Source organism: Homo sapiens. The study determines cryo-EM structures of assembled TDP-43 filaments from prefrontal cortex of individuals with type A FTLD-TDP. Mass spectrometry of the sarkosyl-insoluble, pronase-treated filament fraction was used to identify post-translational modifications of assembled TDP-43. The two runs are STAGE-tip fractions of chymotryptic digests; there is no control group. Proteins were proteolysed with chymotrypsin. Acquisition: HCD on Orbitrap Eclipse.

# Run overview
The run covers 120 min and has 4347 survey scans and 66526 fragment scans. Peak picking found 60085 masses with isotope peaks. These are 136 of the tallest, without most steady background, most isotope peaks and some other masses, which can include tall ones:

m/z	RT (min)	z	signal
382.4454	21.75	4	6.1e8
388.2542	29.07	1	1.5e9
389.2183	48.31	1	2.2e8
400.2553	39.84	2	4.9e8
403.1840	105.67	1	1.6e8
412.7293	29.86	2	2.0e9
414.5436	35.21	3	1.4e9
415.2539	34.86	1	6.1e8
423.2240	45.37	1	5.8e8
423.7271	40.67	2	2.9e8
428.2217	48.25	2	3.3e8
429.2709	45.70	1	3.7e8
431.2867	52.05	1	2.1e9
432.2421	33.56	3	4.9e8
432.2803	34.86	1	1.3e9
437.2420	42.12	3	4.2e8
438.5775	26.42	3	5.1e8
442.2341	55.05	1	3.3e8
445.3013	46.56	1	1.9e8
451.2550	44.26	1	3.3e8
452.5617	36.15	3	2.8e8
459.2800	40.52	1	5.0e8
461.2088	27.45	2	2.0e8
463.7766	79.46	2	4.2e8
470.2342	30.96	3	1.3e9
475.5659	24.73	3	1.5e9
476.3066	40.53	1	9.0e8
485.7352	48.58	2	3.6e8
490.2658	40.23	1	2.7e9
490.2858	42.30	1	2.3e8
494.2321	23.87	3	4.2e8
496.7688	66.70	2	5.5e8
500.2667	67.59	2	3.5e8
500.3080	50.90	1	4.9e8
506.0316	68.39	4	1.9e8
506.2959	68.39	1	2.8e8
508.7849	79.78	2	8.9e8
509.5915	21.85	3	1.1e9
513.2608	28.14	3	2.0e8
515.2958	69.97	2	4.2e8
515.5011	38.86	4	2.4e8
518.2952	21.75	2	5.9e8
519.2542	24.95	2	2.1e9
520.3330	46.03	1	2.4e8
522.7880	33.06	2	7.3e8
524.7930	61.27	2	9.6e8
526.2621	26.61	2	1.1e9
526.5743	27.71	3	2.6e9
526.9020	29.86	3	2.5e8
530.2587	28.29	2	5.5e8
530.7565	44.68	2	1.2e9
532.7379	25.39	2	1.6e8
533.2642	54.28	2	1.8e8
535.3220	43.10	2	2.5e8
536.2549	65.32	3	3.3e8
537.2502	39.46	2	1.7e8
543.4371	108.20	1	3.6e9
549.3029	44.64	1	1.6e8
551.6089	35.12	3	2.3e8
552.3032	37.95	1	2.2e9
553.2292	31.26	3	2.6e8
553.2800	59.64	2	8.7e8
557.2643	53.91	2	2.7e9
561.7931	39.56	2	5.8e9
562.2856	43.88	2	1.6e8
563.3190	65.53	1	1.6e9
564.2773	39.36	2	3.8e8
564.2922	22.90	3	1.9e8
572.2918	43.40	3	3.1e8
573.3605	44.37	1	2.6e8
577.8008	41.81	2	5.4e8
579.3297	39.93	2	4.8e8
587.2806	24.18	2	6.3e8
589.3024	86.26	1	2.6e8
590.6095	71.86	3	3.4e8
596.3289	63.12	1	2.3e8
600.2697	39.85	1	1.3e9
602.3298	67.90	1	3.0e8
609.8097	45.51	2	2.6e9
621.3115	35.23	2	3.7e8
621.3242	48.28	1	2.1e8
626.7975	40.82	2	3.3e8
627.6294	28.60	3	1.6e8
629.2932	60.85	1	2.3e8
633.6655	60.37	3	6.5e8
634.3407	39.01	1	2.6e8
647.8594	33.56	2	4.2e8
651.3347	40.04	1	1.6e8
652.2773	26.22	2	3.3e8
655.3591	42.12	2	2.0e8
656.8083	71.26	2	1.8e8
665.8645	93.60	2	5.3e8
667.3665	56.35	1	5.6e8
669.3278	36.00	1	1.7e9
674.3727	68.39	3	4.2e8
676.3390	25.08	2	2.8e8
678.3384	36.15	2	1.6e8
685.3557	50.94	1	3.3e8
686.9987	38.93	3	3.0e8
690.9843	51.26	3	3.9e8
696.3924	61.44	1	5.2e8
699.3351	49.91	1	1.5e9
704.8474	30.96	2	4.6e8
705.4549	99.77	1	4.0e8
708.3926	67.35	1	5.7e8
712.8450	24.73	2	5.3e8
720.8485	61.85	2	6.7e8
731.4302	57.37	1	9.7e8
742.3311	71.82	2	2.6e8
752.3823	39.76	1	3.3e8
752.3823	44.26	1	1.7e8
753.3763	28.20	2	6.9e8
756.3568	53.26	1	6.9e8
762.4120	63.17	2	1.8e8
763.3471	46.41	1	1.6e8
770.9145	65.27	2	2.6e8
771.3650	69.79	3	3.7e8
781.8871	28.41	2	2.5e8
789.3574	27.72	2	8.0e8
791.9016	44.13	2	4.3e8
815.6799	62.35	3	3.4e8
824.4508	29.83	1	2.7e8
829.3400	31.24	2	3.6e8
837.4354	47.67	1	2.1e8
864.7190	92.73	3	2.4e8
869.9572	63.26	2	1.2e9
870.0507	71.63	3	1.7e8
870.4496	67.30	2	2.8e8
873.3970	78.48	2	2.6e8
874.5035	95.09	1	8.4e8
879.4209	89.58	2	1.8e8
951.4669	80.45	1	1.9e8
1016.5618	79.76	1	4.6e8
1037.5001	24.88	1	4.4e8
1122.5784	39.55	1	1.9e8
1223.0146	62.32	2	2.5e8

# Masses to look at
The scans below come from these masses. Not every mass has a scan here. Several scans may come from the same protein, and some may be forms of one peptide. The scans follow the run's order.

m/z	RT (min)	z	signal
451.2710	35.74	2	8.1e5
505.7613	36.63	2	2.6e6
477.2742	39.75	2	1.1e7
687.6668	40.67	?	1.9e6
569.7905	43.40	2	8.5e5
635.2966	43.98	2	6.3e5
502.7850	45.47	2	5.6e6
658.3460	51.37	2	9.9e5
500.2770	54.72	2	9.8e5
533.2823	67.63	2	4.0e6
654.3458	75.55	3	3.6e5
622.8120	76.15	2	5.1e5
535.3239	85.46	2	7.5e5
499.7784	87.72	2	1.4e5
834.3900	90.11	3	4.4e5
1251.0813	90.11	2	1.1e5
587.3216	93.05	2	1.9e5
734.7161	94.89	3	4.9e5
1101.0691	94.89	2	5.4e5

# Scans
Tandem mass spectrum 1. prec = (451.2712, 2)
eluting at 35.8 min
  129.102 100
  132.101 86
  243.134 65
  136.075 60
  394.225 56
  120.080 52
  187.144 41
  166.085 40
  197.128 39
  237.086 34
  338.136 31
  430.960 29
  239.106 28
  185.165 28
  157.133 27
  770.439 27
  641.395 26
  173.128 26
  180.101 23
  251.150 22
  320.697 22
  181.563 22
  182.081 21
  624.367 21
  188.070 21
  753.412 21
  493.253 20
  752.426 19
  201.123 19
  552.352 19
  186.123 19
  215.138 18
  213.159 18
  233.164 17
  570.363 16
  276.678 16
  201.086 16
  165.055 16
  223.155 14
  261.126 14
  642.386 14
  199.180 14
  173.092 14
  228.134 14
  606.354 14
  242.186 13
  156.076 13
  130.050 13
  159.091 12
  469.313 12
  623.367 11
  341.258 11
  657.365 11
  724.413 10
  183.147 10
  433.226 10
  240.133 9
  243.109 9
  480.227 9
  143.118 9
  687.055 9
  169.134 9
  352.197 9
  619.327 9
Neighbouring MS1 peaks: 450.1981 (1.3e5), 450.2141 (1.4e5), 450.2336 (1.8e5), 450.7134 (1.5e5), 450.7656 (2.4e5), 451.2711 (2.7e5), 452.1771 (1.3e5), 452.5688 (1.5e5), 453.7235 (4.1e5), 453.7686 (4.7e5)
Top candidate: KLVQTAEL
Assignment confidence: confident, 99%
Peak identities:
  129.102 100 <?>
  132.101 86 <y1>
  243.134 65 <y2-H2O>
  136.075 60 <?>
  394.225 56 <?>
  120.080 52 <?>
  187.144 41 <?>
  166.085 40 <?>
  197.128 39 <?>
  237.086 34 <?>
  338.136 31 <?>
  430.960 29 <?>
  239.106 28 <?>
  185.165 28 <?>
  157.133 27 <?>
  770.439 27 <b7>
  641.395 26 <b6>
  173.128 26 <?>
  180.101 23 <?>
  251.150 22 <?>
  320.697 22 <?>
  181.563 22 <?>
  182.081 21 <?>
  624.367 21 <b6-NH3>
  188.070 21 <?>
  753.412 21 <b7-NH3>
  493.253 20 <?>
  752.426 19 <b7-H2O>
  201.123 19 <?>
  552.352 19 <b5-H2O>
  186.123 19 <?>
  215.138 18 <?>
  213.159 18 <?>
  233.164 17 <?>
  570.363 16 <b5>
  276.678 16 <b5-H2O^2+>
  201.086 16 <?>
  165.055 16 <?>
  223.155 14 <?>
  261.126 14 <?>
  642.386 14 <?>
  199.180 14 <?>
  173.092 14 <?>
  228.134 14 <?>
  606.354 14 <?>
  242.186 13 <b2>
  156.076 13 <?>
  130.050 13 <?>
  159.091 12 <?>
  469.313 12 <b4>
  623.367 11 <?>
  341.258 11 <b3>
  657.365 11 <?>
  724.413 10 <?>
  183.147 10 <?>
  433.226 10 <y4>
  240.133 9 <?>
  243.109 9 <?>
  480.227 9 <?>
  143.118 9 <?>
  687.055 9 <?>
  169.134 9 <?>
  352.197 9 <?>
  619.327 9 <?>

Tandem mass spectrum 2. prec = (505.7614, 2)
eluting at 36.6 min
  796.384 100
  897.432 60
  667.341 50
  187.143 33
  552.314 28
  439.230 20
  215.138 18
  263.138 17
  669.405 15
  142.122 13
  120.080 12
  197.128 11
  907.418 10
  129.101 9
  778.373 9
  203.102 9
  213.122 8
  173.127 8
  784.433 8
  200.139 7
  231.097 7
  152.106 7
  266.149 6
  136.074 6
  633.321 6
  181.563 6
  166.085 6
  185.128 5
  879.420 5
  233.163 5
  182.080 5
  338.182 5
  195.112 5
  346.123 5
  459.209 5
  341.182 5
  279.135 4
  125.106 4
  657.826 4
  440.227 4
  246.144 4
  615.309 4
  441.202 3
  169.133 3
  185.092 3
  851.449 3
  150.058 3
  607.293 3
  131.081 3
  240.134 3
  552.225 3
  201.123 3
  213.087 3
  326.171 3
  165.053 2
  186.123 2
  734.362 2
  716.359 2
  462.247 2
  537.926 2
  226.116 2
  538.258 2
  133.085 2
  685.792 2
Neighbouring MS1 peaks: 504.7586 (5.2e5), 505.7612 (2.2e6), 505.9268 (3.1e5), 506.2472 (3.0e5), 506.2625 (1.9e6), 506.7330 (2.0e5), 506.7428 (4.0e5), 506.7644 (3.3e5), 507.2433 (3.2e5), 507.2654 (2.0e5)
Top candidate: LTEDITRY
Assignment confidence: confident, 99%
Peak identities:
  796.384 100 <y6>
  897.432 60 <y7>
  667.341 50 <y5>
  187.143 33 <a2>
  552.314 28 <y4>
  439.230 20 <y3>
  215.138 18 <b2>
  263.138 17 <?>
  669.405 15 <?>
  142.122 13 <?>
  120.080 12 <?>
  197.128 11 <b2-H2O>
  907.418 10 <?>
  129.101 9 <?>
  778.373 9 <y6-H2O>
  203.102 9 <internal TE-CO>
  213.122 8 <?>
  173.127 8 <?>
  784.433 8 <?>
  200.139 7 <?>
  231.097 7 <internal TE>
  152.106 7 <?>
  266.149 6 <?>
  136.074 6 <immonium Y>
  633.321 6 <?>
  181.563 6 <?>
  166.085 6 <?>
  185.128 5 <?>
  879.420 5 <y7-H2O>
  233.163 5 <?>
  182.080 5 <y1>
  338.182 5 <y2>
  195.112 5 <?>
  346.123 5 <internal TED>
  459.209 5 <b4>
  341.182 5 <?>
  279.135 4 <?>
  125.106 4 <?>
  657.826 4 <?>
  440.227 4 <?>
  246.144 4 <?>
  615.309 4 <?>
  441.202 3 <b4-H2O>
  169.133 3 <?>
  185.092 3 <?>
  851.449 3 <?>
  150.058 3 <?>
  607.293 3 <?>
  131.081 3 <?>
  240.134 3 <?>
  552.225 3 <?>
  201.123 3 <?>
  213.087 3 <internal TE-H2O>
  326.171 3 <b3-H2O>
  165.053 2 <?>
  186.123 2 <?>
  734.362 2 <?>
  716.359 2 <?>
  462.247 2 <?>
  537.926 2 <?>
  226.116 2 <?>
  538.258 2 <?>
  133.085 2 <?>
  685.792 2 <?>

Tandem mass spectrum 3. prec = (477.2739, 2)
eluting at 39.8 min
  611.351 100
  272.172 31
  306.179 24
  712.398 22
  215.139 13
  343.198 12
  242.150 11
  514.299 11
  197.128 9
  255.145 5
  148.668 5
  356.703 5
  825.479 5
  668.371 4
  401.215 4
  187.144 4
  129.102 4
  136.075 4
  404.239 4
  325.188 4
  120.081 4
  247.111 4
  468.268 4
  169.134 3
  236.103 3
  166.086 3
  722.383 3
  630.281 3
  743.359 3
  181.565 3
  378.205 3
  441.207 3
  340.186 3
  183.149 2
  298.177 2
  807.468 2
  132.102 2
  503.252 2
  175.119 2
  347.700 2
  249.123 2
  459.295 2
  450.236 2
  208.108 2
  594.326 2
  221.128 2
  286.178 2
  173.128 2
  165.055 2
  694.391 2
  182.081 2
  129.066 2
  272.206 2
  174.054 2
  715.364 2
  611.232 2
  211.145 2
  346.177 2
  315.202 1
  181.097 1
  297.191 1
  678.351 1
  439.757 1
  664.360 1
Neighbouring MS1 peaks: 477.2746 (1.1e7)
Top candidate: GALTPLEPR
Assignment confidence: confident, 99%
Peak identities:
  611.351 100 <y5>
  272.172 31 <y2>
  306.179 24 <y5^2+>
  712.398 22 <y6>
  215.139 13 <internal LT>
  343.198 12 <b4>
  242.150 11 <b3>
  514.299 11 <y4>
  197.128 9 <internal LT-H2O>
  255.145 5 <y2-NH3>
  148.668 5 <?>
  356.703 5 <y6^2+>
  825.479 5 <y7>
  668.371 4 <?>
  401.215 4 <y3>
  187.144 4 <internal LT-CO>
  129.102 4 <?>
  136.075 4 <?>
  404.239 4 <y7-H2O^2+>
  325.188 4 <b4-H2O>
  120.081 4 <?>
  247.111 4 <?>
  468.268 4 <p-H2O^2+>
  169.134 3 <?>
  236.103 3 <?>
  166.086 3 <?>
  722.383 3 <?>
  630.281 3 <?>
  743.359 3 <?>
  181.565 3 <?>
  378.205 3 <?>
  441.207 3 <?>
  340.186 3 <internal PLE>
  183.149 2 <internal PL-CO>
  298.177 2 <?>
  807.468 2 <y7-H2O>
  132.102 2 <?>
  503.252 2 <?>
  175.119 2 <y1>
  347.700 2 <y6-H2O^2+>
  249.123 2 <?>
  459.295 2 <?>
  450.236 2 <?>
  208.108 2 <?>
  594.326 2 <y5-NH3>
  221.128 2 <?>
  286.178 2 <internal ALT>
  173.128 2 <?>
  165.055 2 <?>
  694.391 2 <y6-H2O>
  182.081 2 <?>
  129.066 2 <b2>
  272.206 2 <?>
  174.054 2 <?>
  715.364 2 <?>
  611.232 2 <?>
  211.145 2 <internal PL>
  346.177 2 <?>
  315.202 1 <a4>
  181.097 1 <?>
  297.191 1 <?>
  678.351 1 <?>
  439.757 1 <y8-H2O^2+>
  664.360 1 <b7-H2O>

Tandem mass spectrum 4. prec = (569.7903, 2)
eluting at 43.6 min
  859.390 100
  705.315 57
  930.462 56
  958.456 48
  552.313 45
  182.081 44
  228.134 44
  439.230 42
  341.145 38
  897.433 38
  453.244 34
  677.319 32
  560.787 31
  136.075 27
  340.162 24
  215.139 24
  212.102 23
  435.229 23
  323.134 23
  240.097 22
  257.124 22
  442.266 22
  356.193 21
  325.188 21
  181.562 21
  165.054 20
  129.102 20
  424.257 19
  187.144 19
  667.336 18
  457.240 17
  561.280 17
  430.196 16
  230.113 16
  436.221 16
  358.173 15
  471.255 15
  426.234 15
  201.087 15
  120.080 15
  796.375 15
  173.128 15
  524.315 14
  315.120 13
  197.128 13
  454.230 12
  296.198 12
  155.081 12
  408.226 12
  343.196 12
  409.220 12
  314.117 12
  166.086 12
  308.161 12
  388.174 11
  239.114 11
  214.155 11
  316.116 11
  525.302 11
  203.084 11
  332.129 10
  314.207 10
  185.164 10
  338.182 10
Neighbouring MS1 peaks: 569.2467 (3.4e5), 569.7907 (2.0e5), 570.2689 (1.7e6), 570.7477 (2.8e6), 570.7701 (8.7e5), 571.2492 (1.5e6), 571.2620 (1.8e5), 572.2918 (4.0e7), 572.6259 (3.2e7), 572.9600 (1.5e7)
Relative to scan 2, this peptide measures about 128.06 Da heavier. The peaks in common include that scan's y1, y2, y3, y4, y5, y6 and y7. Moved by the same mass: scan 2's b2 to 343.196 (b3 here).
Top candidate: QLTEDITRY
Assignment confidence: confident, 99%
Peak identities:
  859.390 100 <?>
  705.315 57 <?>
  930.462 56 <?>
  958.456 48 <?>
  552.313 45 <y4>
  182.081 44 <y1>
  228.134 44 <?>
  439.230 42 <y3>
  341.145 38 <?>
  897.433 38 <y7>
  453.244 34 <?>
  677.319 32 <?>
  560.787 31 <p-H2O^2+>
  136.075 27 <immonium Y>
  340.162 24 <?>
  215.139 24 <?>
  212.102 23 <?>
  435.229 23 <?>
  323.134 23 <?>
  240.097 22 <?>
  257.124 22 <?>
  442.266 22 <?>
  356.193 21 <?>
  325.188 21 <b3-H2O>
  181.562 21 <?>
  165.054 20 <?>
  129.102 20 <?>
  424.257 19 <?>
  187.144 19 <?>
  667.336 18 <y5>
  457.240 17 <?>
  561.280 17 <p-NH3^2+>
  430.196 16 <?>
  230.113 16 <?>
  436.221 16 <?>
  358.173 15 <?>
  471.255 15 <?>
  426.234 15 <?>
  201.087 15 <?>
  120.080 15 <?>
  796.375 15 <y6>
  173.128 15 <?>
  524.315 14 <?>
  315.120 13 <?>
  197.128 13 <?>
  454.230 12 <b4-H2O>
  296.198 12 <?>
  155.081 12 <?>
  408.226 12 <?>
  343.196 12 <b3>
  409.220 12 <?>
  314.117 12 <?>
  166.086 12 <?>
  308.161 12 <?>
  388.174 11 <?>
  239.114 11 <?>
  214.155 11 <a2>
  316.116 11 <?>
  525.302 11 <?>
  203.084 11 <?>
  332.129 10 <?>
  314.207 10 <?>
  185.164 10 <?>
  338.182 10 <y2>

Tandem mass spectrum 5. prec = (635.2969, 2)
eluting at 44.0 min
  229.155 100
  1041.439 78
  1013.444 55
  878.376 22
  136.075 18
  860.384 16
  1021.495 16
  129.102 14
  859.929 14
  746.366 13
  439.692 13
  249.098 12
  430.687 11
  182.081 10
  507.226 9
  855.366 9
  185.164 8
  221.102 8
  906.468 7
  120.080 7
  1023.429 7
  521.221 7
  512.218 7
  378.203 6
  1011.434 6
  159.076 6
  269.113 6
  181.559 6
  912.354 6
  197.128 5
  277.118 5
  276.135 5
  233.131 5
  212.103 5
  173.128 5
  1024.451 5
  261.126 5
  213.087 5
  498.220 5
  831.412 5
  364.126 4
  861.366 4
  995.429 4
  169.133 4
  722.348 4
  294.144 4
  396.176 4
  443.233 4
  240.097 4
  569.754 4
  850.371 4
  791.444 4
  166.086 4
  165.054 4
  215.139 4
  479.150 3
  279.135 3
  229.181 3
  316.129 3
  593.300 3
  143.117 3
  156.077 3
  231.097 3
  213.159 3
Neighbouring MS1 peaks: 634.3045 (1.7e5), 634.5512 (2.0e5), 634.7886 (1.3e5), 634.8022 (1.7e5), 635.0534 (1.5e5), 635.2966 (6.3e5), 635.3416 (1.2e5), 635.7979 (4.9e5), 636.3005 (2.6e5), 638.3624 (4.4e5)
Top candidate: (pyro)-QHDDGRVSYPL
Assignment confidence: confident, 99%
Peak identities:
  229.155 100 <y2>
  1041.439 78 <b9>
  1013.444 55 <a9>
  878.376 22 <b8>
  136.075 18 <immonium Y>
  860.384 16 <?>
  1021.495 16 <y9>
  129.102 14 <?>
  859.929 14 <?>
  746.366 13 <?>
  439.692 13 <b8^2+>
  249.098 12 <b2>
  430.687 11 <b8-H2O^2+>
  182.081 10 <?>
  507.226 9 <?>
  855.366 9 <?>
  185.164 8 <?>
  221.102 8 <a2>
  906.468 7 <y8>
  120.080 7 <?>
  1023.429 7 <b9-H2O>
  521.221 7 <b9^2+>
  512.218 7 <b9-H2O^2+>
  378.203 6 <?>
  1011.434 6 <?>
  159.076 6 <?>
  269.113 6 <?>
  181.559 6 <?>
  912.354 6 <?>
  197.128 5 <?>
  277.118 5 <?>
  276.135 5 <?>
  233.131 5 <internal YP-CO>
  212.103 5 <?>
  173.128 5 <?>
  1024.451 5 <?>
  261.126 5 <internal YP>
  213.087 5 <?>
  498.220 5 <?>
  831.412 5 <?>
  364.126 4 <b3>
  861.366 4 <?>
  995.429 4 <?>
  169.133 4 <?>
  722.348 4 <?>
  294.144 4 <?>
  396.176 4 <b7^2+>
  443.233 4 <?>
  240.097 4 <?>
  569.754 4 <b10^2+>
  850.371 4 <?>
  791.444 4 <y7>
  166.086 4 <?>
  165.054 4 <?>
  215.139 4 <?>
  479.150 3 <b4>
  279.135 3 <?>
  229.181 3 <?>
  316.129 3 <?>
  593.300 3 <?>
  143.117 3 <?>
  156.077 3 <?>
  231.097 3 <?>
  213.159 3 <?>

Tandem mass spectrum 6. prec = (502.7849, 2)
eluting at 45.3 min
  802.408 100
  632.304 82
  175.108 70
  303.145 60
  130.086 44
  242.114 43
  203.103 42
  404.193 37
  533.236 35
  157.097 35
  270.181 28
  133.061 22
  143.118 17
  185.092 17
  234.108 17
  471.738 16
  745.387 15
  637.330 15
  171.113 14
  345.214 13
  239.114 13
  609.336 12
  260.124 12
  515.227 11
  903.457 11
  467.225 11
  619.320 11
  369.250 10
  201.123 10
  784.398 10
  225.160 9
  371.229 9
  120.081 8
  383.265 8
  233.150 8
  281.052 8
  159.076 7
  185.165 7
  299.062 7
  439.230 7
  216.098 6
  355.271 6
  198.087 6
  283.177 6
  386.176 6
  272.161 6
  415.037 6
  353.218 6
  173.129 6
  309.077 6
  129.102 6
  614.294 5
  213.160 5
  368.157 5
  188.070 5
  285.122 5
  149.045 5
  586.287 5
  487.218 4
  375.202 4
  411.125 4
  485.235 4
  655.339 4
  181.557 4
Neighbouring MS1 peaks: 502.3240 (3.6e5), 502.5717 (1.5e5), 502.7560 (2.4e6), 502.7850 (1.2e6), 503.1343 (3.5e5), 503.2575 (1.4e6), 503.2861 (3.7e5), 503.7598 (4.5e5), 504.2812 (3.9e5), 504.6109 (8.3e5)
Top candidate: IGVIVTTSTN
Assignment confidence: probable, 85%
Alternatives: something else (unlikely, 15%)
Peak identities:
  802.408 100 <?>
  632.304 82 <?>
  175.108 70 <?>
  303.145 60 <?>
  130.086 44 <?>
  242.114 43 <?>
  203.103 42 <?>
  404.193 37 <?>
  533.236 35 <?>
  157.097 35 <?>
  270.181 28 <b3>
  133.061 22 <y1>
  143.118 17 <a2>
  185.092 17 <?>
  234.108 17 <y2>
  471.738 16 <?>
  745.387 15 <?>
  637.330 15 <?>
  171.113 14 <b2>
  345.214 13 <?>
  239.114 13 <?>
  609.336 12 <?>
  260.124 12 <?>
  515.227 11 <?>
  903.457 11 <?>
  467.225 11 <?>
  619.320 11 <?>
  369.250 10 <?>
  201.123 10 <?>
  784.398 10 <?>
  225.160 9 <?>
  371.229 9 <?>
  120.081 8 <?>
  383.265 8 <b4>
  233.150 8 <?>
  281.052 8 <?>
  159.076 7 <?>
  185.165 7 <?>
  299.062 7 <?>
  439.230 7 <?>
  216.098 6 <y2-H2O>
  355.271 6 <a4>
  198.087 6 <?>
  283.177 6 <?>
  386.176 6 <?>
  272.161 6 <?>
  415.037 6 <?>
  353.218 6 <?>
  173.129 6 <?>
  309.077 6 <?>
  129.102 6 <?>
  614.294 5 <?>
  213.160 5 <?>
  368.157 5 <?>
  188.070 5 <?>
  285.122 5 <?>
  149.045 5 <?>
  586.287 5 <?>
  487.218 4 <?>
  375.202 4 <?>
  411.125 4 <?>
  485.235 4 <?>
  655.339 4 <?>
  181.557 4 <?>

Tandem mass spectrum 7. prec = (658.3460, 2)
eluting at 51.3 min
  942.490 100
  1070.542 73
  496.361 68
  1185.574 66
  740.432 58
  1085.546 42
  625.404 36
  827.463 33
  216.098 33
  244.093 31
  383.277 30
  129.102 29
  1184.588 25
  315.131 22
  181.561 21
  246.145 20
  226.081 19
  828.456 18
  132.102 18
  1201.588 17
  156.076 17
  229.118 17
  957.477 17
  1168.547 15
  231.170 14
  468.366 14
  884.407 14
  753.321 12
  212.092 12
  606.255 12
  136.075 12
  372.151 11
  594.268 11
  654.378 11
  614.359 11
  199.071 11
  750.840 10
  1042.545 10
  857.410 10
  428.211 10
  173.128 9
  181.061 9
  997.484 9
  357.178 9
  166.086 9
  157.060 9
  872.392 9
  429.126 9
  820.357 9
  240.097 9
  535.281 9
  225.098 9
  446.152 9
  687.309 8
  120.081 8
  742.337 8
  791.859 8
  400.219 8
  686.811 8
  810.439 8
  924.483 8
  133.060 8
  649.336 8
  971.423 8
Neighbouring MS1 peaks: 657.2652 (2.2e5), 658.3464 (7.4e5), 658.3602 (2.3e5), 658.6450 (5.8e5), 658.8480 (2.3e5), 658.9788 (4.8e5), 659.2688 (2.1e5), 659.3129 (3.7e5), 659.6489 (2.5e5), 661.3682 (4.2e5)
Top candidate: RILIEDSDQNL
Assignment confidence: confident, 99%
Peak identities:
  942.490 100 <b8>
  1070.542 73 <b9>
  496.361 68 <b4>
  1185.574 66 <?>
  740.432 58 <b6>
  1085.546 42 <?>
  625.404 36 <b5>
  827.463 33 <b7>
  216.098 33 <internal DQ-CO>
  244.093 31 <internal DQ>
  383.277 30 <b3>
  129.102 29 <?>
  1184.588 25 <b10>
  315.131 22 <?>
  181.561 21 <?>
  246.145 20 <y2>
  226.081 19 <?>
  828.456 18 <?>
  132.102 18 <y1>
  1201.588 17 <?>
  156.076 17 <?>
  229.118 17 <y2-NH3>
  957.477 17 <?>
  1168.547 15 <?>
  231.170 14 <?>
  468.366 14 <a4>
  884.407 14 <?>
  753.321 12 <?>
  212.092 12 <?>
  606.255 12 <?>
  136.075 12 <?>
  372.151 11 <?>
  594.268 11 <?>
  654.378 11 <?>
  614.359 11 <?>
  199.071 11 <?>
  750.840 10 <?>
  1042.545 10 <?>
  857.410 10 <?>
  428.211 10 <?>
  173.128 9 <?>
  181.061 9 <?>
  997.484 9 <?>
  357.178 9 <y3-NH3>
  166.086 9 <?>
  157.060 9 <?>
  872.392 9 <?>
  429.126 9 <?>
  820.357 9 <?>
  240.097 9 <?>
  535.281 9 <?>
  225.098 9 <?>
  446.152 9 <internal DSDQ>
  687.309 8 <?>
  120.081 8 <?>
  742.337 8 <?>
  791.859 8 <?>
  400.219 8 <?>
  686.811 8 <?>
  810.439 8 <b7-NH3>
  924.483 8 <b8-H2O>
  133.060 8 <?>
  649.336 8 <p-H2O^2+>
  971.423 8 <?>

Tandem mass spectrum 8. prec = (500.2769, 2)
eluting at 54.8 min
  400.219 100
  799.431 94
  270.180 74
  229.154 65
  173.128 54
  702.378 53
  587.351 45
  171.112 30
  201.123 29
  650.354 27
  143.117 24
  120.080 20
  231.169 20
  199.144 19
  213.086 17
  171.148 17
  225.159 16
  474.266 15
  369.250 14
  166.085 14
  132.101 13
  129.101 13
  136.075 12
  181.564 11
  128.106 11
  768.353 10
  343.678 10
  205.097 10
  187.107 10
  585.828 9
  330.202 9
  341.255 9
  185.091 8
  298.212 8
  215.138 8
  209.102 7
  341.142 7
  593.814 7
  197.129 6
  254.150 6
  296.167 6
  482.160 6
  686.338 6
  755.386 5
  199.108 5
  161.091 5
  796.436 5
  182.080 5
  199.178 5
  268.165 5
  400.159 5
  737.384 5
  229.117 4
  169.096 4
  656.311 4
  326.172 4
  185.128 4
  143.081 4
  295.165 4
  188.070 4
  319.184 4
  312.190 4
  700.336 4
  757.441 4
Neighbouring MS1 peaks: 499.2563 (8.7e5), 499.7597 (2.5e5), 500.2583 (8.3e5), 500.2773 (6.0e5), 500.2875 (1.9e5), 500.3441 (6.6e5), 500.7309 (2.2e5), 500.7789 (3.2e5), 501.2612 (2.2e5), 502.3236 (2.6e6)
Top candidate: VTPDLARDL
Assignment confidence: confident, 98%
Peak identities:
  400.219 100 <y7^2+>
  799.431 94 <y7>
  270.180 74 <a3>
  229.154 65 <?>
  173.128 54 <a2>
  702.378 53 <y6>
  587.351 45 <y5>
  171.112 30 <internal TP-CO>
  201.123 29 <b2>
  650.354 27 <?>
  143.117 24 <?>
  120.080 20 <?>
  231.169 20 <?>
  199.144 19 <?>
  213.086 17 <internal PD>
  171.148 17 <?>
  225.159 16 <?>
  474.266 15 <y4>
  369.250 14 <?>
  166.085 14 <?>
  132.101 13 <y1>
  129.101 13 <?>
  136.075 12 <?>
  181.564 11 <?>
  128.106 11 <?>
  768.353 10 <?>
  343.678 10 <?>
  205.097 10 <?>
  187.107 10 <?>
  585.828 9 <?>
  330.202 9 <?>
  341.255 9 <?>
  185.091 8 <internal PD-CO>
  298.212 8 <?>
  215.138 8 <?>
  209.102 7 <?>
  341.142 7 <?>
  593.814 7 <?>
  197.129 6 <?>
  254.150 6 <?>
  296.167 6 <?>
  482.160 6 <?>
  686.338 6 <?>
  755.386 5 <?>
  199.108 5 <internal TP>
  161.091 5 <?>
  796.436 5 <?>
  182.080 5 <?>
  199.178 5 <?>
  268.165 5 <?>
  400.159 5 <?>
  737.384 5 <?>
  229.117 4 <y2-H2O>
  169.096 4 <?>
  656.311 4 <?>
  326.172 4 <internal PDL>
  185.128 4 <internal LA>
  143.081 4 <?>
  295.165 4 <?>
  188.070 4 <?>
  319.184 4 <?>
  312.190 4 <?>
  700.336 4 <?>
  757.441 4 <?>

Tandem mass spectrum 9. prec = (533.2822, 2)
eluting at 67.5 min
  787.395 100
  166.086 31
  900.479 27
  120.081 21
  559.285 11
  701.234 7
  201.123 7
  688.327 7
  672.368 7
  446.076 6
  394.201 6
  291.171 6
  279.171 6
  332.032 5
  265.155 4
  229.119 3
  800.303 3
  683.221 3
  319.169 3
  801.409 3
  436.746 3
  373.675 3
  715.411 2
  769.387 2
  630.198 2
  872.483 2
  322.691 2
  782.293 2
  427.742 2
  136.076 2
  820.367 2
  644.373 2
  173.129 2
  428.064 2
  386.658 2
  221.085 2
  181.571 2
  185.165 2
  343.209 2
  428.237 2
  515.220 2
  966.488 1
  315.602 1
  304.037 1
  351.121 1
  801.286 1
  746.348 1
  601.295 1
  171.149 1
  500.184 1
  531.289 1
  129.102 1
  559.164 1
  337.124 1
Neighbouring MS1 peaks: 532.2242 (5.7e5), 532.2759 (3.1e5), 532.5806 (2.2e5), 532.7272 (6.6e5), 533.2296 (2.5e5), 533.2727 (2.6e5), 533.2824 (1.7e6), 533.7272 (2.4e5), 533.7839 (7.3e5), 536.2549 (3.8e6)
Top candidate: VSRSEIDLF
Assignment confidence: confident, 99%
Peak identities:
  787.395 100 <b7>
  166.086 31 <y1>
  900.479 27 <b8>
  120.081 21 <immonium F>
  559.285 11 <b5>
  701.234 7 <?>
  201.123 7 <internal ID-CO>
  688.327 7 <?>
  672.368 7 <b6>
  446.076 6 <?>
  394.201 6 <y3>
  291.171 6 <?>
  279.171 6 <y2>
  332.032 5 <?>
  265.155 4 <?>
  229.119 3 <internal ID>
  800.303 3 <?>
  683.221 3 <?>
  319.169 3 <?>
  801.409 3 <?>
  436.746 3 <?>
  373.675 3 <?>
  715.411 2 <?>
  769.387 2 <b7-H2O>
  630.198 2 <?>
  872.483 2 <a8>
  322.691 2 <?>
  782.293 2 <?>
  427.742 2 <?>
  136.076 2 <?>
  820.367 2 <?>
  644.373 2 <a6>
  173.129 2 <?>
  428.064 2 <?>
  386.658 2 <?>
  221.085 2 <?>
  181.571 2 <?>
  185.165 2 <?>
  343.209 2 <b3>
  428.237 2 <?>
  515.220 2 <?>
  966.488 1 <y8>
  315.602 1 <?>
  304.037 1 <?>
  351.121 1 <?>
  801.286 1 <?>
  746.348 1 <?>
  601.295 1 <?>
  171.149 1 <?>
  500.184 1 <?>
  531.289 1 <a5>
  129.102 1 <?>
  559.164 1 <?>
  337.124 1 <?>

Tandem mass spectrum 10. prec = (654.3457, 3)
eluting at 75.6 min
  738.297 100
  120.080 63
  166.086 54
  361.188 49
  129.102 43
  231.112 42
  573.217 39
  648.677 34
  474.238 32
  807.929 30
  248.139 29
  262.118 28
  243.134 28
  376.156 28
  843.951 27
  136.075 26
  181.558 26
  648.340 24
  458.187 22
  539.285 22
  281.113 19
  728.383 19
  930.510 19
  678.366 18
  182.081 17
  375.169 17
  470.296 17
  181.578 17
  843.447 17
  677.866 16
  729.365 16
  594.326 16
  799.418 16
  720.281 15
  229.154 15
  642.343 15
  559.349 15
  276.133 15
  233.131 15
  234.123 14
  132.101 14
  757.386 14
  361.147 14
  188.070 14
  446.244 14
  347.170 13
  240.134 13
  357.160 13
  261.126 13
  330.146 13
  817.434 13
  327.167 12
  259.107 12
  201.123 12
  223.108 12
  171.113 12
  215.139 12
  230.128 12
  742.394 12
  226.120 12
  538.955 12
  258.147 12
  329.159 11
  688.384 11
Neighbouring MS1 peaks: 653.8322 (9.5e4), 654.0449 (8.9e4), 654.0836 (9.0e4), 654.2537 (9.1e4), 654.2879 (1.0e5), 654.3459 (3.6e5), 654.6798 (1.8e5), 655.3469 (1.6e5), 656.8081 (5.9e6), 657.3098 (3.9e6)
Top candidate: QFAPTQTKELEEKVAEL
Assignment confidence: confident, 99%
Peak identities:
  738.297 100 <?>
  120.080 63 <immonium F>
  166.086 54 <?>
  361.188 49 <?>
  129.102 43 <?>
  231.112 42 <?>
  573.217 39 <?>
  648.677 34 <p-H2O^3+ isotope>
  474.238 32 <?>
  807.929 30 <y14^2+>
  248.139 29 <a2>
  262.118 28 <?>
  243.134 28 <y2-H2O>
  376.156 28 <?>
  843.951 27 <y15^2+ isotope>
  136.075 26 <?>
  181.558 26 <?>
  648.340 24 <p-H2O^3+>
  458.187 22 <?>
  539.285 22 <y14^3+ isotope>
  281.113 19 <?>
  728.383 19 <?>
  930.510 19 <y8>
  678.366 18 <?>
  182.081 17 <?>
  375.169 17 <?>
  470.296 17 <?>
  181.578 17 <?>
  843.447 17 <y15^2+>
  677.866 16 <?>
  729.365 16 <?>
  594.326 16 <y10^2+>
  799.418 16 <y7-H2O>
  720.281 15 <?>
  229.154 15 <?>
  642.343 15 <?>
  559.349 15 <?>
  276.133 15 <b2>
  233.131 15 <?>
  234.123 14 <?>
  132.101 14 <y1>
  757.386 14 <?>
  361.147 14 <?>
  188.070 14 <?>
  446.244 14 <?>
  347.170 13 <b3>
  240.134 13 <?>
  357.160 13 <?>
  261.126 13 <?>
  330.146 13 <b3-NH3>
  817.434 13 <y7>
  327.167 12 <internal PTQ>
  259.107 12 <b2-NH3>
  201.123 12 <?>
  223.108 12 <?>
  171.113 12 <?>
  215.139 12 <?>
  230.128 12 <?>
  742.394 12 <?>
  226.120 12 <?>
  538.955 12 <y14^3+>
  258.147 12 <?>
  329.159 11 <b3-H2O>
  688.384 11 <y6>

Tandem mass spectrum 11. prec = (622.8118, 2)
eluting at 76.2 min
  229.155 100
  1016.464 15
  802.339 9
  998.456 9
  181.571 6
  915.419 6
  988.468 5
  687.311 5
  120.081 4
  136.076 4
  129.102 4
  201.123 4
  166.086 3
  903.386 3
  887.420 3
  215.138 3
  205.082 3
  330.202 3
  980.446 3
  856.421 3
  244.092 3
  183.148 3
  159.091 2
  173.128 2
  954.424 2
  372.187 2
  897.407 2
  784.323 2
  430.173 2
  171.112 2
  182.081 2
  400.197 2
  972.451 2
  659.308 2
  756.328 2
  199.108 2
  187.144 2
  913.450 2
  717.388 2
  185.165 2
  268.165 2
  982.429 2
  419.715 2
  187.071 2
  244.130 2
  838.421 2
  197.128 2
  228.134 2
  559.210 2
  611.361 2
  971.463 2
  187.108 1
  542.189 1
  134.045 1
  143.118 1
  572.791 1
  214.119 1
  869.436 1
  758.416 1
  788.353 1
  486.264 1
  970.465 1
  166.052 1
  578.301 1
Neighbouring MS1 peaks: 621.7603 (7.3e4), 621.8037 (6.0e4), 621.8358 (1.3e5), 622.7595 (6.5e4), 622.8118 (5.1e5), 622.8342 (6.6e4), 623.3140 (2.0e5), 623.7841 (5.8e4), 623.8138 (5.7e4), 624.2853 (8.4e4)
Top candidate: KDQWEDLTPL
Assignment confidence: confident, 99%
Peak identities:
  229.155 100 <y2>
  1016.464 15 <b8>
  802.339 9 <b6>
  998.456 9 <b8-H2O>
  181.571 6 <?>
  915.419 6 <b7>
  988.468 5 <a8>
  687.311 5 <b5>
  120.081 4 <?>
  136.076 4 <?>
  129.102 4 <?>
  201.123 4 <?>
  166.086 3 <?>
  903.386 3 <?>
  887.420 3 <a7>
  215.138 3 <internal LT>
  205.082 3 <?>
  330.202 3 <y3>
  980.446 3 <?>
  856.421 3 <?>
  244.092 3 <internal DQ>
  183.148 3 <?>
  159.091 2 <immonium W>
  173.128 2 <?>
  954.424 2 <?>
  372.187 2 <b3>
  897.407 2 <b7-H2O>
  784.323 2 <b6-H2O>
  430.173 2 <internal DQW>
  171.112 2 <internal TP-CO>
  182.081 2 <?>
  400.197 2 <?>
  972.451 2 <?>
  659.308 2 <?>
  756.328 2 <?>
  199.108 2 <internal TP>
  187.144 2 <internal LT-CO>
  913.450 2 <?>
  717.388 2 <?>
  185.165 2 <?>
  268.165 2 <?>
  982.429 2 <?>
  419.715 2 <?>
  187.071 2 <?>
  244.130 2 <b2>
  838.421 2 <?>
  197.128 2 <internal LT-H2O>
  228.134 2 <?>
  559.210 2 <internal DQWE>
  611.361 2 <?>
  971.463 2 <?>
  187.108 1 <?>
  542.189 1 <?>
  134.045 1 <?>
  143.118 1 <?>
  572.791 1 <?>
  214.119 1 <?>
  869.436 1 <?>
  758.416 1 <?>
  788.353 1 <?>
  486.264 1 <?>
  970.465 1 <?>
  166.052 1 <?>
  578.301 1 <?>

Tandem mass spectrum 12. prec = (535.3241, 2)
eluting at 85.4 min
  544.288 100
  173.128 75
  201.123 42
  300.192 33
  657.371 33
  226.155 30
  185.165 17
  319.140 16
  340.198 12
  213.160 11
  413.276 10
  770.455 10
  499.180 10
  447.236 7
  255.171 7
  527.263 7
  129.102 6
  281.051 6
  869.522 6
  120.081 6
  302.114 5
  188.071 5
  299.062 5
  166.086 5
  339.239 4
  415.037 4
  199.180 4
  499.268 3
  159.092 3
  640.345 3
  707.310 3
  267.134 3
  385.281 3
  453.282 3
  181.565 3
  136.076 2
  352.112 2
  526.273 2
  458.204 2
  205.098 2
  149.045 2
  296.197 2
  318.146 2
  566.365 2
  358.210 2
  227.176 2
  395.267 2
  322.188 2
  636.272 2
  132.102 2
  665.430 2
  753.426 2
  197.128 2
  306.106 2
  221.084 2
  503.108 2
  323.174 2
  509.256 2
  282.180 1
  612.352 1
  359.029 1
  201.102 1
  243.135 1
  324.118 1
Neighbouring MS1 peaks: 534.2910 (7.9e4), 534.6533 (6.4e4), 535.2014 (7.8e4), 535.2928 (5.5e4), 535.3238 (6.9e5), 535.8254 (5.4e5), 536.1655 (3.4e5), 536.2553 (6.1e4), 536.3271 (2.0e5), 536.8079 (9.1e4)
Top candidate: SLVIIPKNW
Assignment confidence: confident, 99%
Peak identities:
  544.288 100 <y4>
  173.128 75 <a2>
  201.123 42 <b2>
  300.192 33 <b3>
  657.371 33 <y5>
  226.155 30 <internal PK>
  185.165 17 <internal LV-CO>
  319.140 16 <y2>
  340.198 12 <internal PKN>
  213.160 11 <internal LV>
  413.276 10 <b4>
  770.455 10 <y6>
  499.180 10 <?>
  447.236 7 <y3>
  255.171 7 <?>
  527.263 7 <y4-NH3>
  129.102 6 <?>
  281.051 6 <?>
  869.522 6 <y7>
  120.081 6 <?>
  302.114 5 <y2-NH3>
  188.071 5 <?>
  299.062 5 <?>
  166.086 5 <?>
  339.239 4 <internal IPK>
  415.037 4 <?>
  199.180 4 <internal II-CO>
  499.268 3 <?>
  159.092 3 <immonium W>
  640.345 3 <y5-NH3>
  707.310 3 <?>
  267.134 3 <?>
  385.281 3 <a4>
  453.282 3 <internal IPKN>
  181.565 3 <?>
  136.076 2 <?>
  352.112 2 <?>
  526.273 2 <y4-H2O>
  458.204 2 <?>
  205.098 2 <y1>
  149.045 2 <?>
  296.197 2 <?>
  318.146 2 <?>
  566.365 2 <?>
  358.210 2 <?>
  227.176 2 <internal II>
  395.267 2 <b4-H2O>
  322.188 2 <?>
  636.272 2 <?>
  132.102 2 <?>
  665.430 2 <?>
  753.426 2 <y6-NH3>
  197.128 2 <?>
  306.106 2 <?>
  221.084 2 <?>
  503.108 2 <?>
  323.174 2 <?>
  509.256 2 <?>
  282.180 1 <b3-H2O>
  612.352 1 <?>
  359.029 1 <?>
  201.102 1 <?>
  243.135 1 <?>
  324.118 1 <?>

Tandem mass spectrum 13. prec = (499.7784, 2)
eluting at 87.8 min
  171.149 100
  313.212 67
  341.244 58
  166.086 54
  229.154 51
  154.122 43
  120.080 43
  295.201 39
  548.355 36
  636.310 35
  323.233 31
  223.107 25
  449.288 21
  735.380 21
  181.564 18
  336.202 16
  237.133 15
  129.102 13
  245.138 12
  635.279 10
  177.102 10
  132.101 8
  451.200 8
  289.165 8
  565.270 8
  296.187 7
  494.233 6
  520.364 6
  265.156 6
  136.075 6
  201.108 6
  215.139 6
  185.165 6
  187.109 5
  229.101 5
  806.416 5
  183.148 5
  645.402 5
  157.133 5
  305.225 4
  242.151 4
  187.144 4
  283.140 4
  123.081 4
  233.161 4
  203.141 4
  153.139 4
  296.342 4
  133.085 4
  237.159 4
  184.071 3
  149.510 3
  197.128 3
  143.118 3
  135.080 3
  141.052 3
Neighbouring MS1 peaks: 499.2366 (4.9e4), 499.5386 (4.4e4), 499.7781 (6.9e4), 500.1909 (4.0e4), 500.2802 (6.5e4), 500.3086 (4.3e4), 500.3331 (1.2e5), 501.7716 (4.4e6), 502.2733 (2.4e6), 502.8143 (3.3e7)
Top candidate: VHVLVPMGF
Assignment confidence: confident, 99%
Peak identities:
  171.149 100 <?>
  313.212 67 <?>
  341.244 58 <?>
  166.086 54 <y1>
  229.154 51 <?>
  154.122 43 <?>
  120.080 43 <immonium F>
  295.201 39 <?>
  548.355 36 <b5>
  636.310 35 <?>
  323.233 31 <?>
  223.107 25 <y2>
  449.288 21 <b4>
  735.380 21 <?>
  181.564 18 <?>
  336.202 16 <b3>
  237.133 15 <b2>
  129.102 13 <?>
  245.138 12 <?>
  635.279 10 <?>
  177.102 10 <?>
  132.101 8 <?>
  451.200 8 <y4>
  289.165 8 <?>
  565.270 8 <?>
  296.187 7 <?>
  494.233 6 <?>
  520.364 6 <?>
  265.156 6 <?>
  136.075 6 <?>
  201.108 6 <?>
  215.139 6 <?>
  185.165 6 <?>
  187.109 5 <?>
  229.101 5 <?>
  806.416 5 <?>
  183.148 5 <?>
  645.402 5 <b6>
  157.133 5 <?>
  305.225 4 <?>
  242.151 4 <?>
  187.144 4 <?>
  283.140 4 <?>
  123.081 4 <?>
  233.161 4 <?>
  203.141 4 <?>
  153.139 4 <?>
  296.342 4 <?>
  133.085 4 <?>
  237.159 4 <?>
  184.071 3 <?>
  149.510 3 <?>
  197.128 3 <?>
  143.118 3 <?>
  135.080 3 <?>
  141.052 3 <?>

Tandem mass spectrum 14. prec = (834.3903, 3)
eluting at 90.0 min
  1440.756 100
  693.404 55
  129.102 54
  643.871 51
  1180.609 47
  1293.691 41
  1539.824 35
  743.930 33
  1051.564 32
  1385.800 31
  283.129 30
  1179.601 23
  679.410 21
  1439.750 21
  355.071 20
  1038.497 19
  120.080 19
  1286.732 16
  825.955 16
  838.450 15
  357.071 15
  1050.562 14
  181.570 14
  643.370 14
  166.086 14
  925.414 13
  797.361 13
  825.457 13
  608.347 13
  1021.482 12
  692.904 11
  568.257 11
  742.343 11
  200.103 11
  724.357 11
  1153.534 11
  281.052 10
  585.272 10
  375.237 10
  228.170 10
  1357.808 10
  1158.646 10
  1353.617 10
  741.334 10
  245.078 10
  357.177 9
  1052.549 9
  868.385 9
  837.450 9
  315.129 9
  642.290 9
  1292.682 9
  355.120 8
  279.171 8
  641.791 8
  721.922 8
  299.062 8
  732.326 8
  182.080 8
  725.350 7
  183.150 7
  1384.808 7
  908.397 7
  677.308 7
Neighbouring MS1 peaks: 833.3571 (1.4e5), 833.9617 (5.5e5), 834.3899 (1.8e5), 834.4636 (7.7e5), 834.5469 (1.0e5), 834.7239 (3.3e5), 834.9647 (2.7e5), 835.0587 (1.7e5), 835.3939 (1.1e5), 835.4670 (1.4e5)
Top candidate: QANRDPDAGIDEAQVEQDAQALF
Assignment confidence: confident, 99%
Peak identities:
  1440.756 100 <?>
  693.404 55 <?>
  129.102 54 <?>
  643.871 51 <?>
  1180.609 47 <?>
  1293.691 41 <?>
  1539.824 35 <?>
  743.930 33 <?>
  1051.564 32 <?>
  1385.800 31 <?>
  283.129 30 <?>
  1179.601 23 <?>
  679.410 21 <?>
  1439.750 21 <?>
  355.071 20 <?>
  1038.497 19 <b10>
  120.080 19 <immonium F>
  1286.732 16 <?>
  825.955 16 <?>
  838.450 15 <?>
  357.071 15 <?>
  1050.562 14 <?>
  181.570 14 <?>
  643.370 14 <?>
  166.086 14 <y1>
  925.414 13 <b9>
  797.361 13 <b7>
  825.457 13 <?>
  608.347 13 <?>
  1021.482 12 <b10-NH3>
  692.904 11 <?>
  568.257 11 <b5-NH3>
  742.343 11 <?>
  200.103 11 <b2>
  724.357 11 <?>
  1153.534 11 <b11>
  281.052 10 <?>
  585.272 10 <b5>
  375.237 10 <?>
  228.170 10 <?>
  1357.808 10 <?>
  1158.646 10 <?>
  1353.617 10 <b13>
  741.334 10 <b14^2+>
  245.078 10 <?>
  357.177 9 <?>
  1052.549 9 <?>
  868.385 9 <b8>
  837.450 9 <?>
  315.129 9 <?>
  642.290 9 <b12^2+ isotope>
  1292.682 9 <?>
  355.120 8 <?>
  279.171 8 <y2>
  641.791 8 <b12^2+>
  721.922 8 <?>
  299.062 8 <?>
  732.326 8 <b14-H2O^2+>
  182.080 8 <?>
  725.350 7 <?>
  183.150 7 <?>
  1384.808 7 <?>
  908.397 7 <b9-NH3>
  677.308 7 <b13^2+>

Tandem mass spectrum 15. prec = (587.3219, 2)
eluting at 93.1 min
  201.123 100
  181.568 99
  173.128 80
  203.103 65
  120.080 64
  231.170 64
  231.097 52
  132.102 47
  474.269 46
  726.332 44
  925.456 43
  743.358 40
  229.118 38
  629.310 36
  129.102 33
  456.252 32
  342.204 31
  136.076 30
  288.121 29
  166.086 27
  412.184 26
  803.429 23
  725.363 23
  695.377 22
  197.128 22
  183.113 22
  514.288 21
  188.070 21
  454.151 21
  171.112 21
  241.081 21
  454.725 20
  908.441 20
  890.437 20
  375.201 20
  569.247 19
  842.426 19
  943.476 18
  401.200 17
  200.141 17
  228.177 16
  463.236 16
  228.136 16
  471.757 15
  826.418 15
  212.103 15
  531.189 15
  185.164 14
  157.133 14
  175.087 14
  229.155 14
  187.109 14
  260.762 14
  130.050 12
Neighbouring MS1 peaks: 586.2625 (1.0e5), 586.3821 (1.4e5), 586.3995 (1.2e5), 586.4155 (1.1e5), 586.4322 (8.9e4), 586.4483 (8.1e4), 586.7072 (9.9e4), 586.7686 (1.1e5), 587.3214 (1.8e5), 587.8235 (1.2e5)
Top candidate: TEGLLDNVTVL
Assignment confidence: confident, 99%
Peak identities:
  201.123 100 <?>
  181.568 99 <?>
  173.128 80 <?>
  203.103 65 <a2>
  120.080 64 <?>
  231.170 64 <y2>
  231.097 52 <b2>
  132.102 47 <y1>
  474.269 46 <?>
  726.332 44 <b7-NH3>
  925.456 43 <b9-H2O>
  743.358 40 <b7>
  229.118 38 <?>
  629.310 36 <b6>
  129.102 33 <?>
  456.252 32 <?>
  342.204 31 <internal LLD>
  136.076 30 <?>
  288.121 29 <b3>
  166.086 27 <?>
  412.184 26 <?>
  803.429 23 <?>
  725.363 23 <?>
  695.377 22 <?>
  197.128 22 <?>
  183.113 22 <?>
  514.288 21 <b5>
  188.070 21 <?>
  454.151 21 <?>
  171.112 21 <?>
  241.081 21 <?>
  454.725 20 <?>
  908.441 20 <?>
  890.437 20 <?>
  375.201 20 <?>
  569.247 19 <?>
  842.426 19 <b8>
  943.476 18 <b9>
  401.200 17 <b4>
  200.141 17 <?>
  228.177 16 <?>
  463.236 16 <?>
  228.136 16 <?>
  471.757 15 <?>
  826.418 15 <?>
  212.103 15 <?>
  531.189 15 <?>
  185.164 14 <?>
  157.133 14 <?>
  175.087 14 <?>
  229.155 14 <?>
  187.109 14 <?>
  260.762 14 <?>
  130.050 12 <?>

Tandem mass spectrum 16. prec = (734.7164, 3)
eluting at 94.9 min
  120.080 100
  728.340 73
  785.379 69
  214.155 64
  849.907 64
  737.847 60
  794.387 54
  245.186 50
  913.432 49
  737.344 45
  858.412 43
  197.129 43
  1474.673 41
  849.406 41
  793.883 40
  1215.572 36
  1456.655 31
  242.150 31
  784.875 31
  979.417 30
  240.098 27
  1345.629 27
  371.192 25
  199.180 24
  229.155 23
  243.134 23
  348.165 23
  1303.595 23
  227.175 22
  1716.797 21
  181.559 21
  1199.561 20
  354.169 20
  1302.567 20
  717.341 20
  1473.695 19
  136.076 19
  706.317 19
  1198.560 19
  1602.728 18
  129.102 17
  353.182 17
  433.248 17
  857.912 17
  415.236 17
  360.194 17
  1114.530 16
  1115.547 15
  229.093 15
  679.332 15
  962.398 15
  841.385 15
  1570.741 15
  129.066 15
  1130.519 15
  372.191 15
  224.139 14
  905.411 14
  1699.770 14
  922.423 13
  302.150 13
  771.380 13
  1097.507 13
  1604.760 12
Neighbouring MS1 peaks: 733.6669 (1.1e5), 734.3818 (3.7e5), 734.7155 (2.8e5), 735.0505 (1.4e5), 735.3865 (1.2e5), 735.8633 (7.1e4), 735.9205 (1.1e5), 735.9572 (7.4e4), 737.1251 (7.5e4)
Top candidate: QIEETIDRETSGNLEQLLL as its M+1 isotope
Assignment confidence: confident, 99%
Peak identities:
  120.080 100 <?>
  728.340 73 <b13-H2O^2+>
  785.379 69 <b14-NH3^2+>
  214.155 64 <a2>
  849.907 64 <b15-NH3^2+>
  737.847 60 <b13^2+ isotope>
  794.387 54 <b14^2+ isotope>
  245.186 50 <y2>
  913.432 49 <b16-H2O^2+>
  737.344 45 <b13^2+>
  858.412 43 <b15^2+>
  197.129 43 <?>
  1474.673 41 <?>
  849.406 41 <b15-H2O^2+>
  793.883 40 <b14^2+>
  1215.572 36 <b10>
  1456.655 31 <b13-NH3>
  242.150 31 <b2>
  784.875 31 <b14-H2O^2+>
  979.417 30 <?>
  240.098 27 <?>
  1345.629 27 <?>
  371.192 25 <b3>
  199.180 24 <?>
  229.155 23 <?>
  243.134 23 <internal IE>
  348.165 23 <?>
  1303.595 23 <?>
  227.175 22 <y2-H2O>
  1716.797 21 <?>
  181.559 21 <?>
  1199.561 20 <b10-NH3 isotope>
  354.169 20 <b3-NH3>
  1302.567 20 <?>
  717.341 20 <?>
  1473.695 19 <b13>
  136.076 19 <?>
  706.317 19 <?>
  1198.560 19 <b10-NH3>
  1602.728 18 <?>
  129.102 17 <?>
  353.182 17 <b3-H2O>
  433.248 17 <?>
  857.912 17 <?>
  415.236 17 <?>
  360.194 17 <?>
  1114.530 16 <b9>
  1115.547 15 <?>
  229.093 15 <?>
  679.332 15 <?>
  962.398 15 <?>
  841.385 15 <?>
  1570.741 15 <?>
  129.066 15 <?>
  1130.519 15 <?>
  372.191 15 <internal SGNL>
  224.139 14 <b2-H2O>
  905.411 14 <?>
  1699.770 14 <?>
  922.423 13 <b16^2+>
  302.150 13 <?>
  771.380 13 <?>
  1097.507 13 <b9-NH3>
  1604.760 12 <?>

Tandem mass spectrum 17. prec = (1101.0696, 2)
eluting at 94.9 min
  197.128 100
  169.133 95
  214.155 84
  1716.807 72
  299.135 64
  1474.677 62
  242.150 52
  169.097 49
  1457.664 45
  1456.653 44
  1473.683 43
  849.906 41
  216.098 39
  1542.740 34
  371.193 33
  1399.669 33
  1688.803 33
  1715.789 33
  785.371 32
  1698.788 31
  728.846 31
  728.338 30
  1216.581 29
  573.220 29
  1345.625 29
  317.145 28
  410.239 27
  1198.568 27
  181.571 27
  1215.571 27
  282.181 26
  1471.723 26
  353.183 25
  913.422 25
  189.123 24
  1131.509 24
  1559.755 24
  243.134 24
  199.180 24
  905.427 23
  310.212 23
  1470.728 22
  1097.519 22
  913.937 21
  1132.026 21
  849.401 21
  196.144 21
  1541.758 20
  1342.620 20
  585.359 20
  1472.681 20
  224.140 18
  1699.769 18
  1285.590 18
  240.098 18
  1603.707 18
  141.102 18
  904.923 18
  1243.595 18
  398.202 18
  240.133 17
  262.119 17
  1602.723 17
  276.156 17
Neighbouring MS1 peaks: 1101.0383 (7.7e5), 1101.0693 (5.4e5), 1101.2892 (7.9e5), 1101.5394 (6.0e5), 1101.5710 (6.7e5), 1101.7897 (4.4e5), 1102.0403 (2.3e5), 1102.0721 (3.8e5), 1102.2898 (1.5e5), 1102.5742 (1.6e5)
Top candidate: QIEETIDRETSGNLEQLLL
Assignment confidence: probable, 90%
Peak identities:
  197.128 100 <?>
  169.133 95 <?>
  214.155 84 <a2>
  1716.807 72 <?>
  299.135 64 <?>
  1474.677 62 <b13 isotope>
  242.150 52 <b2>
  169.097 49 <?>
  1457.664 45 <b13-NH3 isotope>
  1456.653 44 <b13-NH3>
  1473.683 43 <b13>
  849.906 41 <b15-NH3^2+>
  216.098 39 <?>
  1542.740 34 <?>
  371.193 33 <b3>
  1399.669 33 <?>
  1688.803 33 <?>
  1715.789 33 <b15>
  785.371 32 <b14-NH3^2+>
  1698.788 31 <b15-NH3>
  728.846 31 <b13-H2O^2+ isotope>
  728.338 30 <b13-H2O^2+>
  1216.581 29 <b10 isotope>
  573.220 29 <?>
  1345.625 29 <?>
  317.145 28 <?>
  410.239 27 <?>
  1198.568 27 <b10-NH3>
  181.571 27 <?>
  1215.571 27 <b10>
  282.181 26 <?>
  1471.723 26 <y13-NH3 isotope>
  353.183 25 <b3-H2O>
  913.422 25 <b16-H2O^2+>
  189.123 24 <?>
  1131.509 24 <?>
  1559.755 24 <?>
  243.134 24 <?>
  199.180 24 <?>
  905.427 23 <?>
  310.212 23 <?>
  1470.728 22 <y13-NH3>
  1097.519 22 <b9-NH3>
  913.937 21 <b16-NH3^2+>
  1132.026 21 <?>
  849.401 21 <b15-H2O^2+>
  196.144 21 <?>
  1541.758 20 <?>
  1342.620 20 <b12-NH3>
  585.359 20 <?>
  1472.681 20 <?>
  224.140 18 <b2-H2O>
  1699.769 18 <?>
  1285.590 18 <b11-NH3>
  240.098 18 <?>
  1603.707 18 <?>
  141.102 18 <?>
  904.923 18 <?>
  1243.595 18 <?>
  398.202 18 <?>
  240.133 17 <?>
  262.119 17 <?>
  1602.723 17 <?>
  276.156 17 <?>

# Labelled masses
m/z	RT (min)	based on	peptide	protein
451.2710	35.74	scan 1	KLVQTAEL	GMFB
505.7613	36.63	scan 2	LTEDITRY	EPB41L2 (or a close relative)
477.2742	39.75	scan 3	GALTPLEPR	AP3D1
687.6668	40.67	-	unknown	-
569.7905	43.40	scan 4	QLTEDITRY	EPB41L2 (or a close relative)
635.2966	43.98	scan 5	(pyro)-QHDDGRVSYPL	GMFB
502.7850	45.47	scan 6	IGVIVTTSTN	CLDN11
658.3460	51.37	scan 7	RILIEDSDQNL	AP3D1
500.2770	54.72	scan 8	VTPDLARDL	AP3D1
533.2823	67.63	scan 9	VSRSEIDLF	ANXA5
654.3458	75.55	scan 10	QFAPTQTKELEEKVAEL	EPB41L2
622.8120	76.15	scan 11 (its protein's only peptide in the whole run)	KDQWEDLTPL	ATP6AP1 (rests on one peptide)
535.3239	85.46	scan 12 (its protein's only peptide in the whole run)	SLVIIPKNW	MPC2 (rests on one peptide)
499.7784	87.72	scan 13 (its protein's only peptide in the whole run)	VHVLVPMGF	NDUFB1 (rests on one peptide)
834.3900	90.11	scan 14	QANRDPDAGIDEAQVEQDAQALF	ANXA5
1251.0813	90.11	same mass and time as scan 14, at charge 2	QANRDPDAGIDEAQVEQDAQALF	ANXA5
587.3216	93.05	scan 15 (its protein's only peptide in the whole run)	TEGLLDNVTVL	BPNT1 (rests on one peptide)
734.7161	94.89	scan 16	QIEETIDRETSGNLEQLLL as its M+1 isotope	ANXA5
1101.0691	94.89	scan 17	QIEETIDRETSGNLEQLLL	ANXA5

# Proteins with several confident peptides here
- Scans 1 and 5: 2 peptides of Glia maturation factor beta (GMFB, P60983). These scans cover residues 76-86 and 110-117 of its 142 residues.
- Scans 2, 4 and 10: 3 peptides of Band 4.1-like protein 2 (EPB41L2, O43491). These scans cover residues 303-311 and 362-378 of its 1005 residues. 2 of the peptides could also come from a close relative.
- Scans 3, 7 and 8: 3 peptides of AP-3 complex subunit delta-1 (AP3D1, O14617). These scans cover residues 139-147, 246-254 and 309-319 of its 1153 residues.
- Scans 9, 14, 16 and 17: 3 peptides of Annexin A5 (ANXA5, P08758). These scans cover residues 158-180, 220-238 and 274-282 of its 320 residues.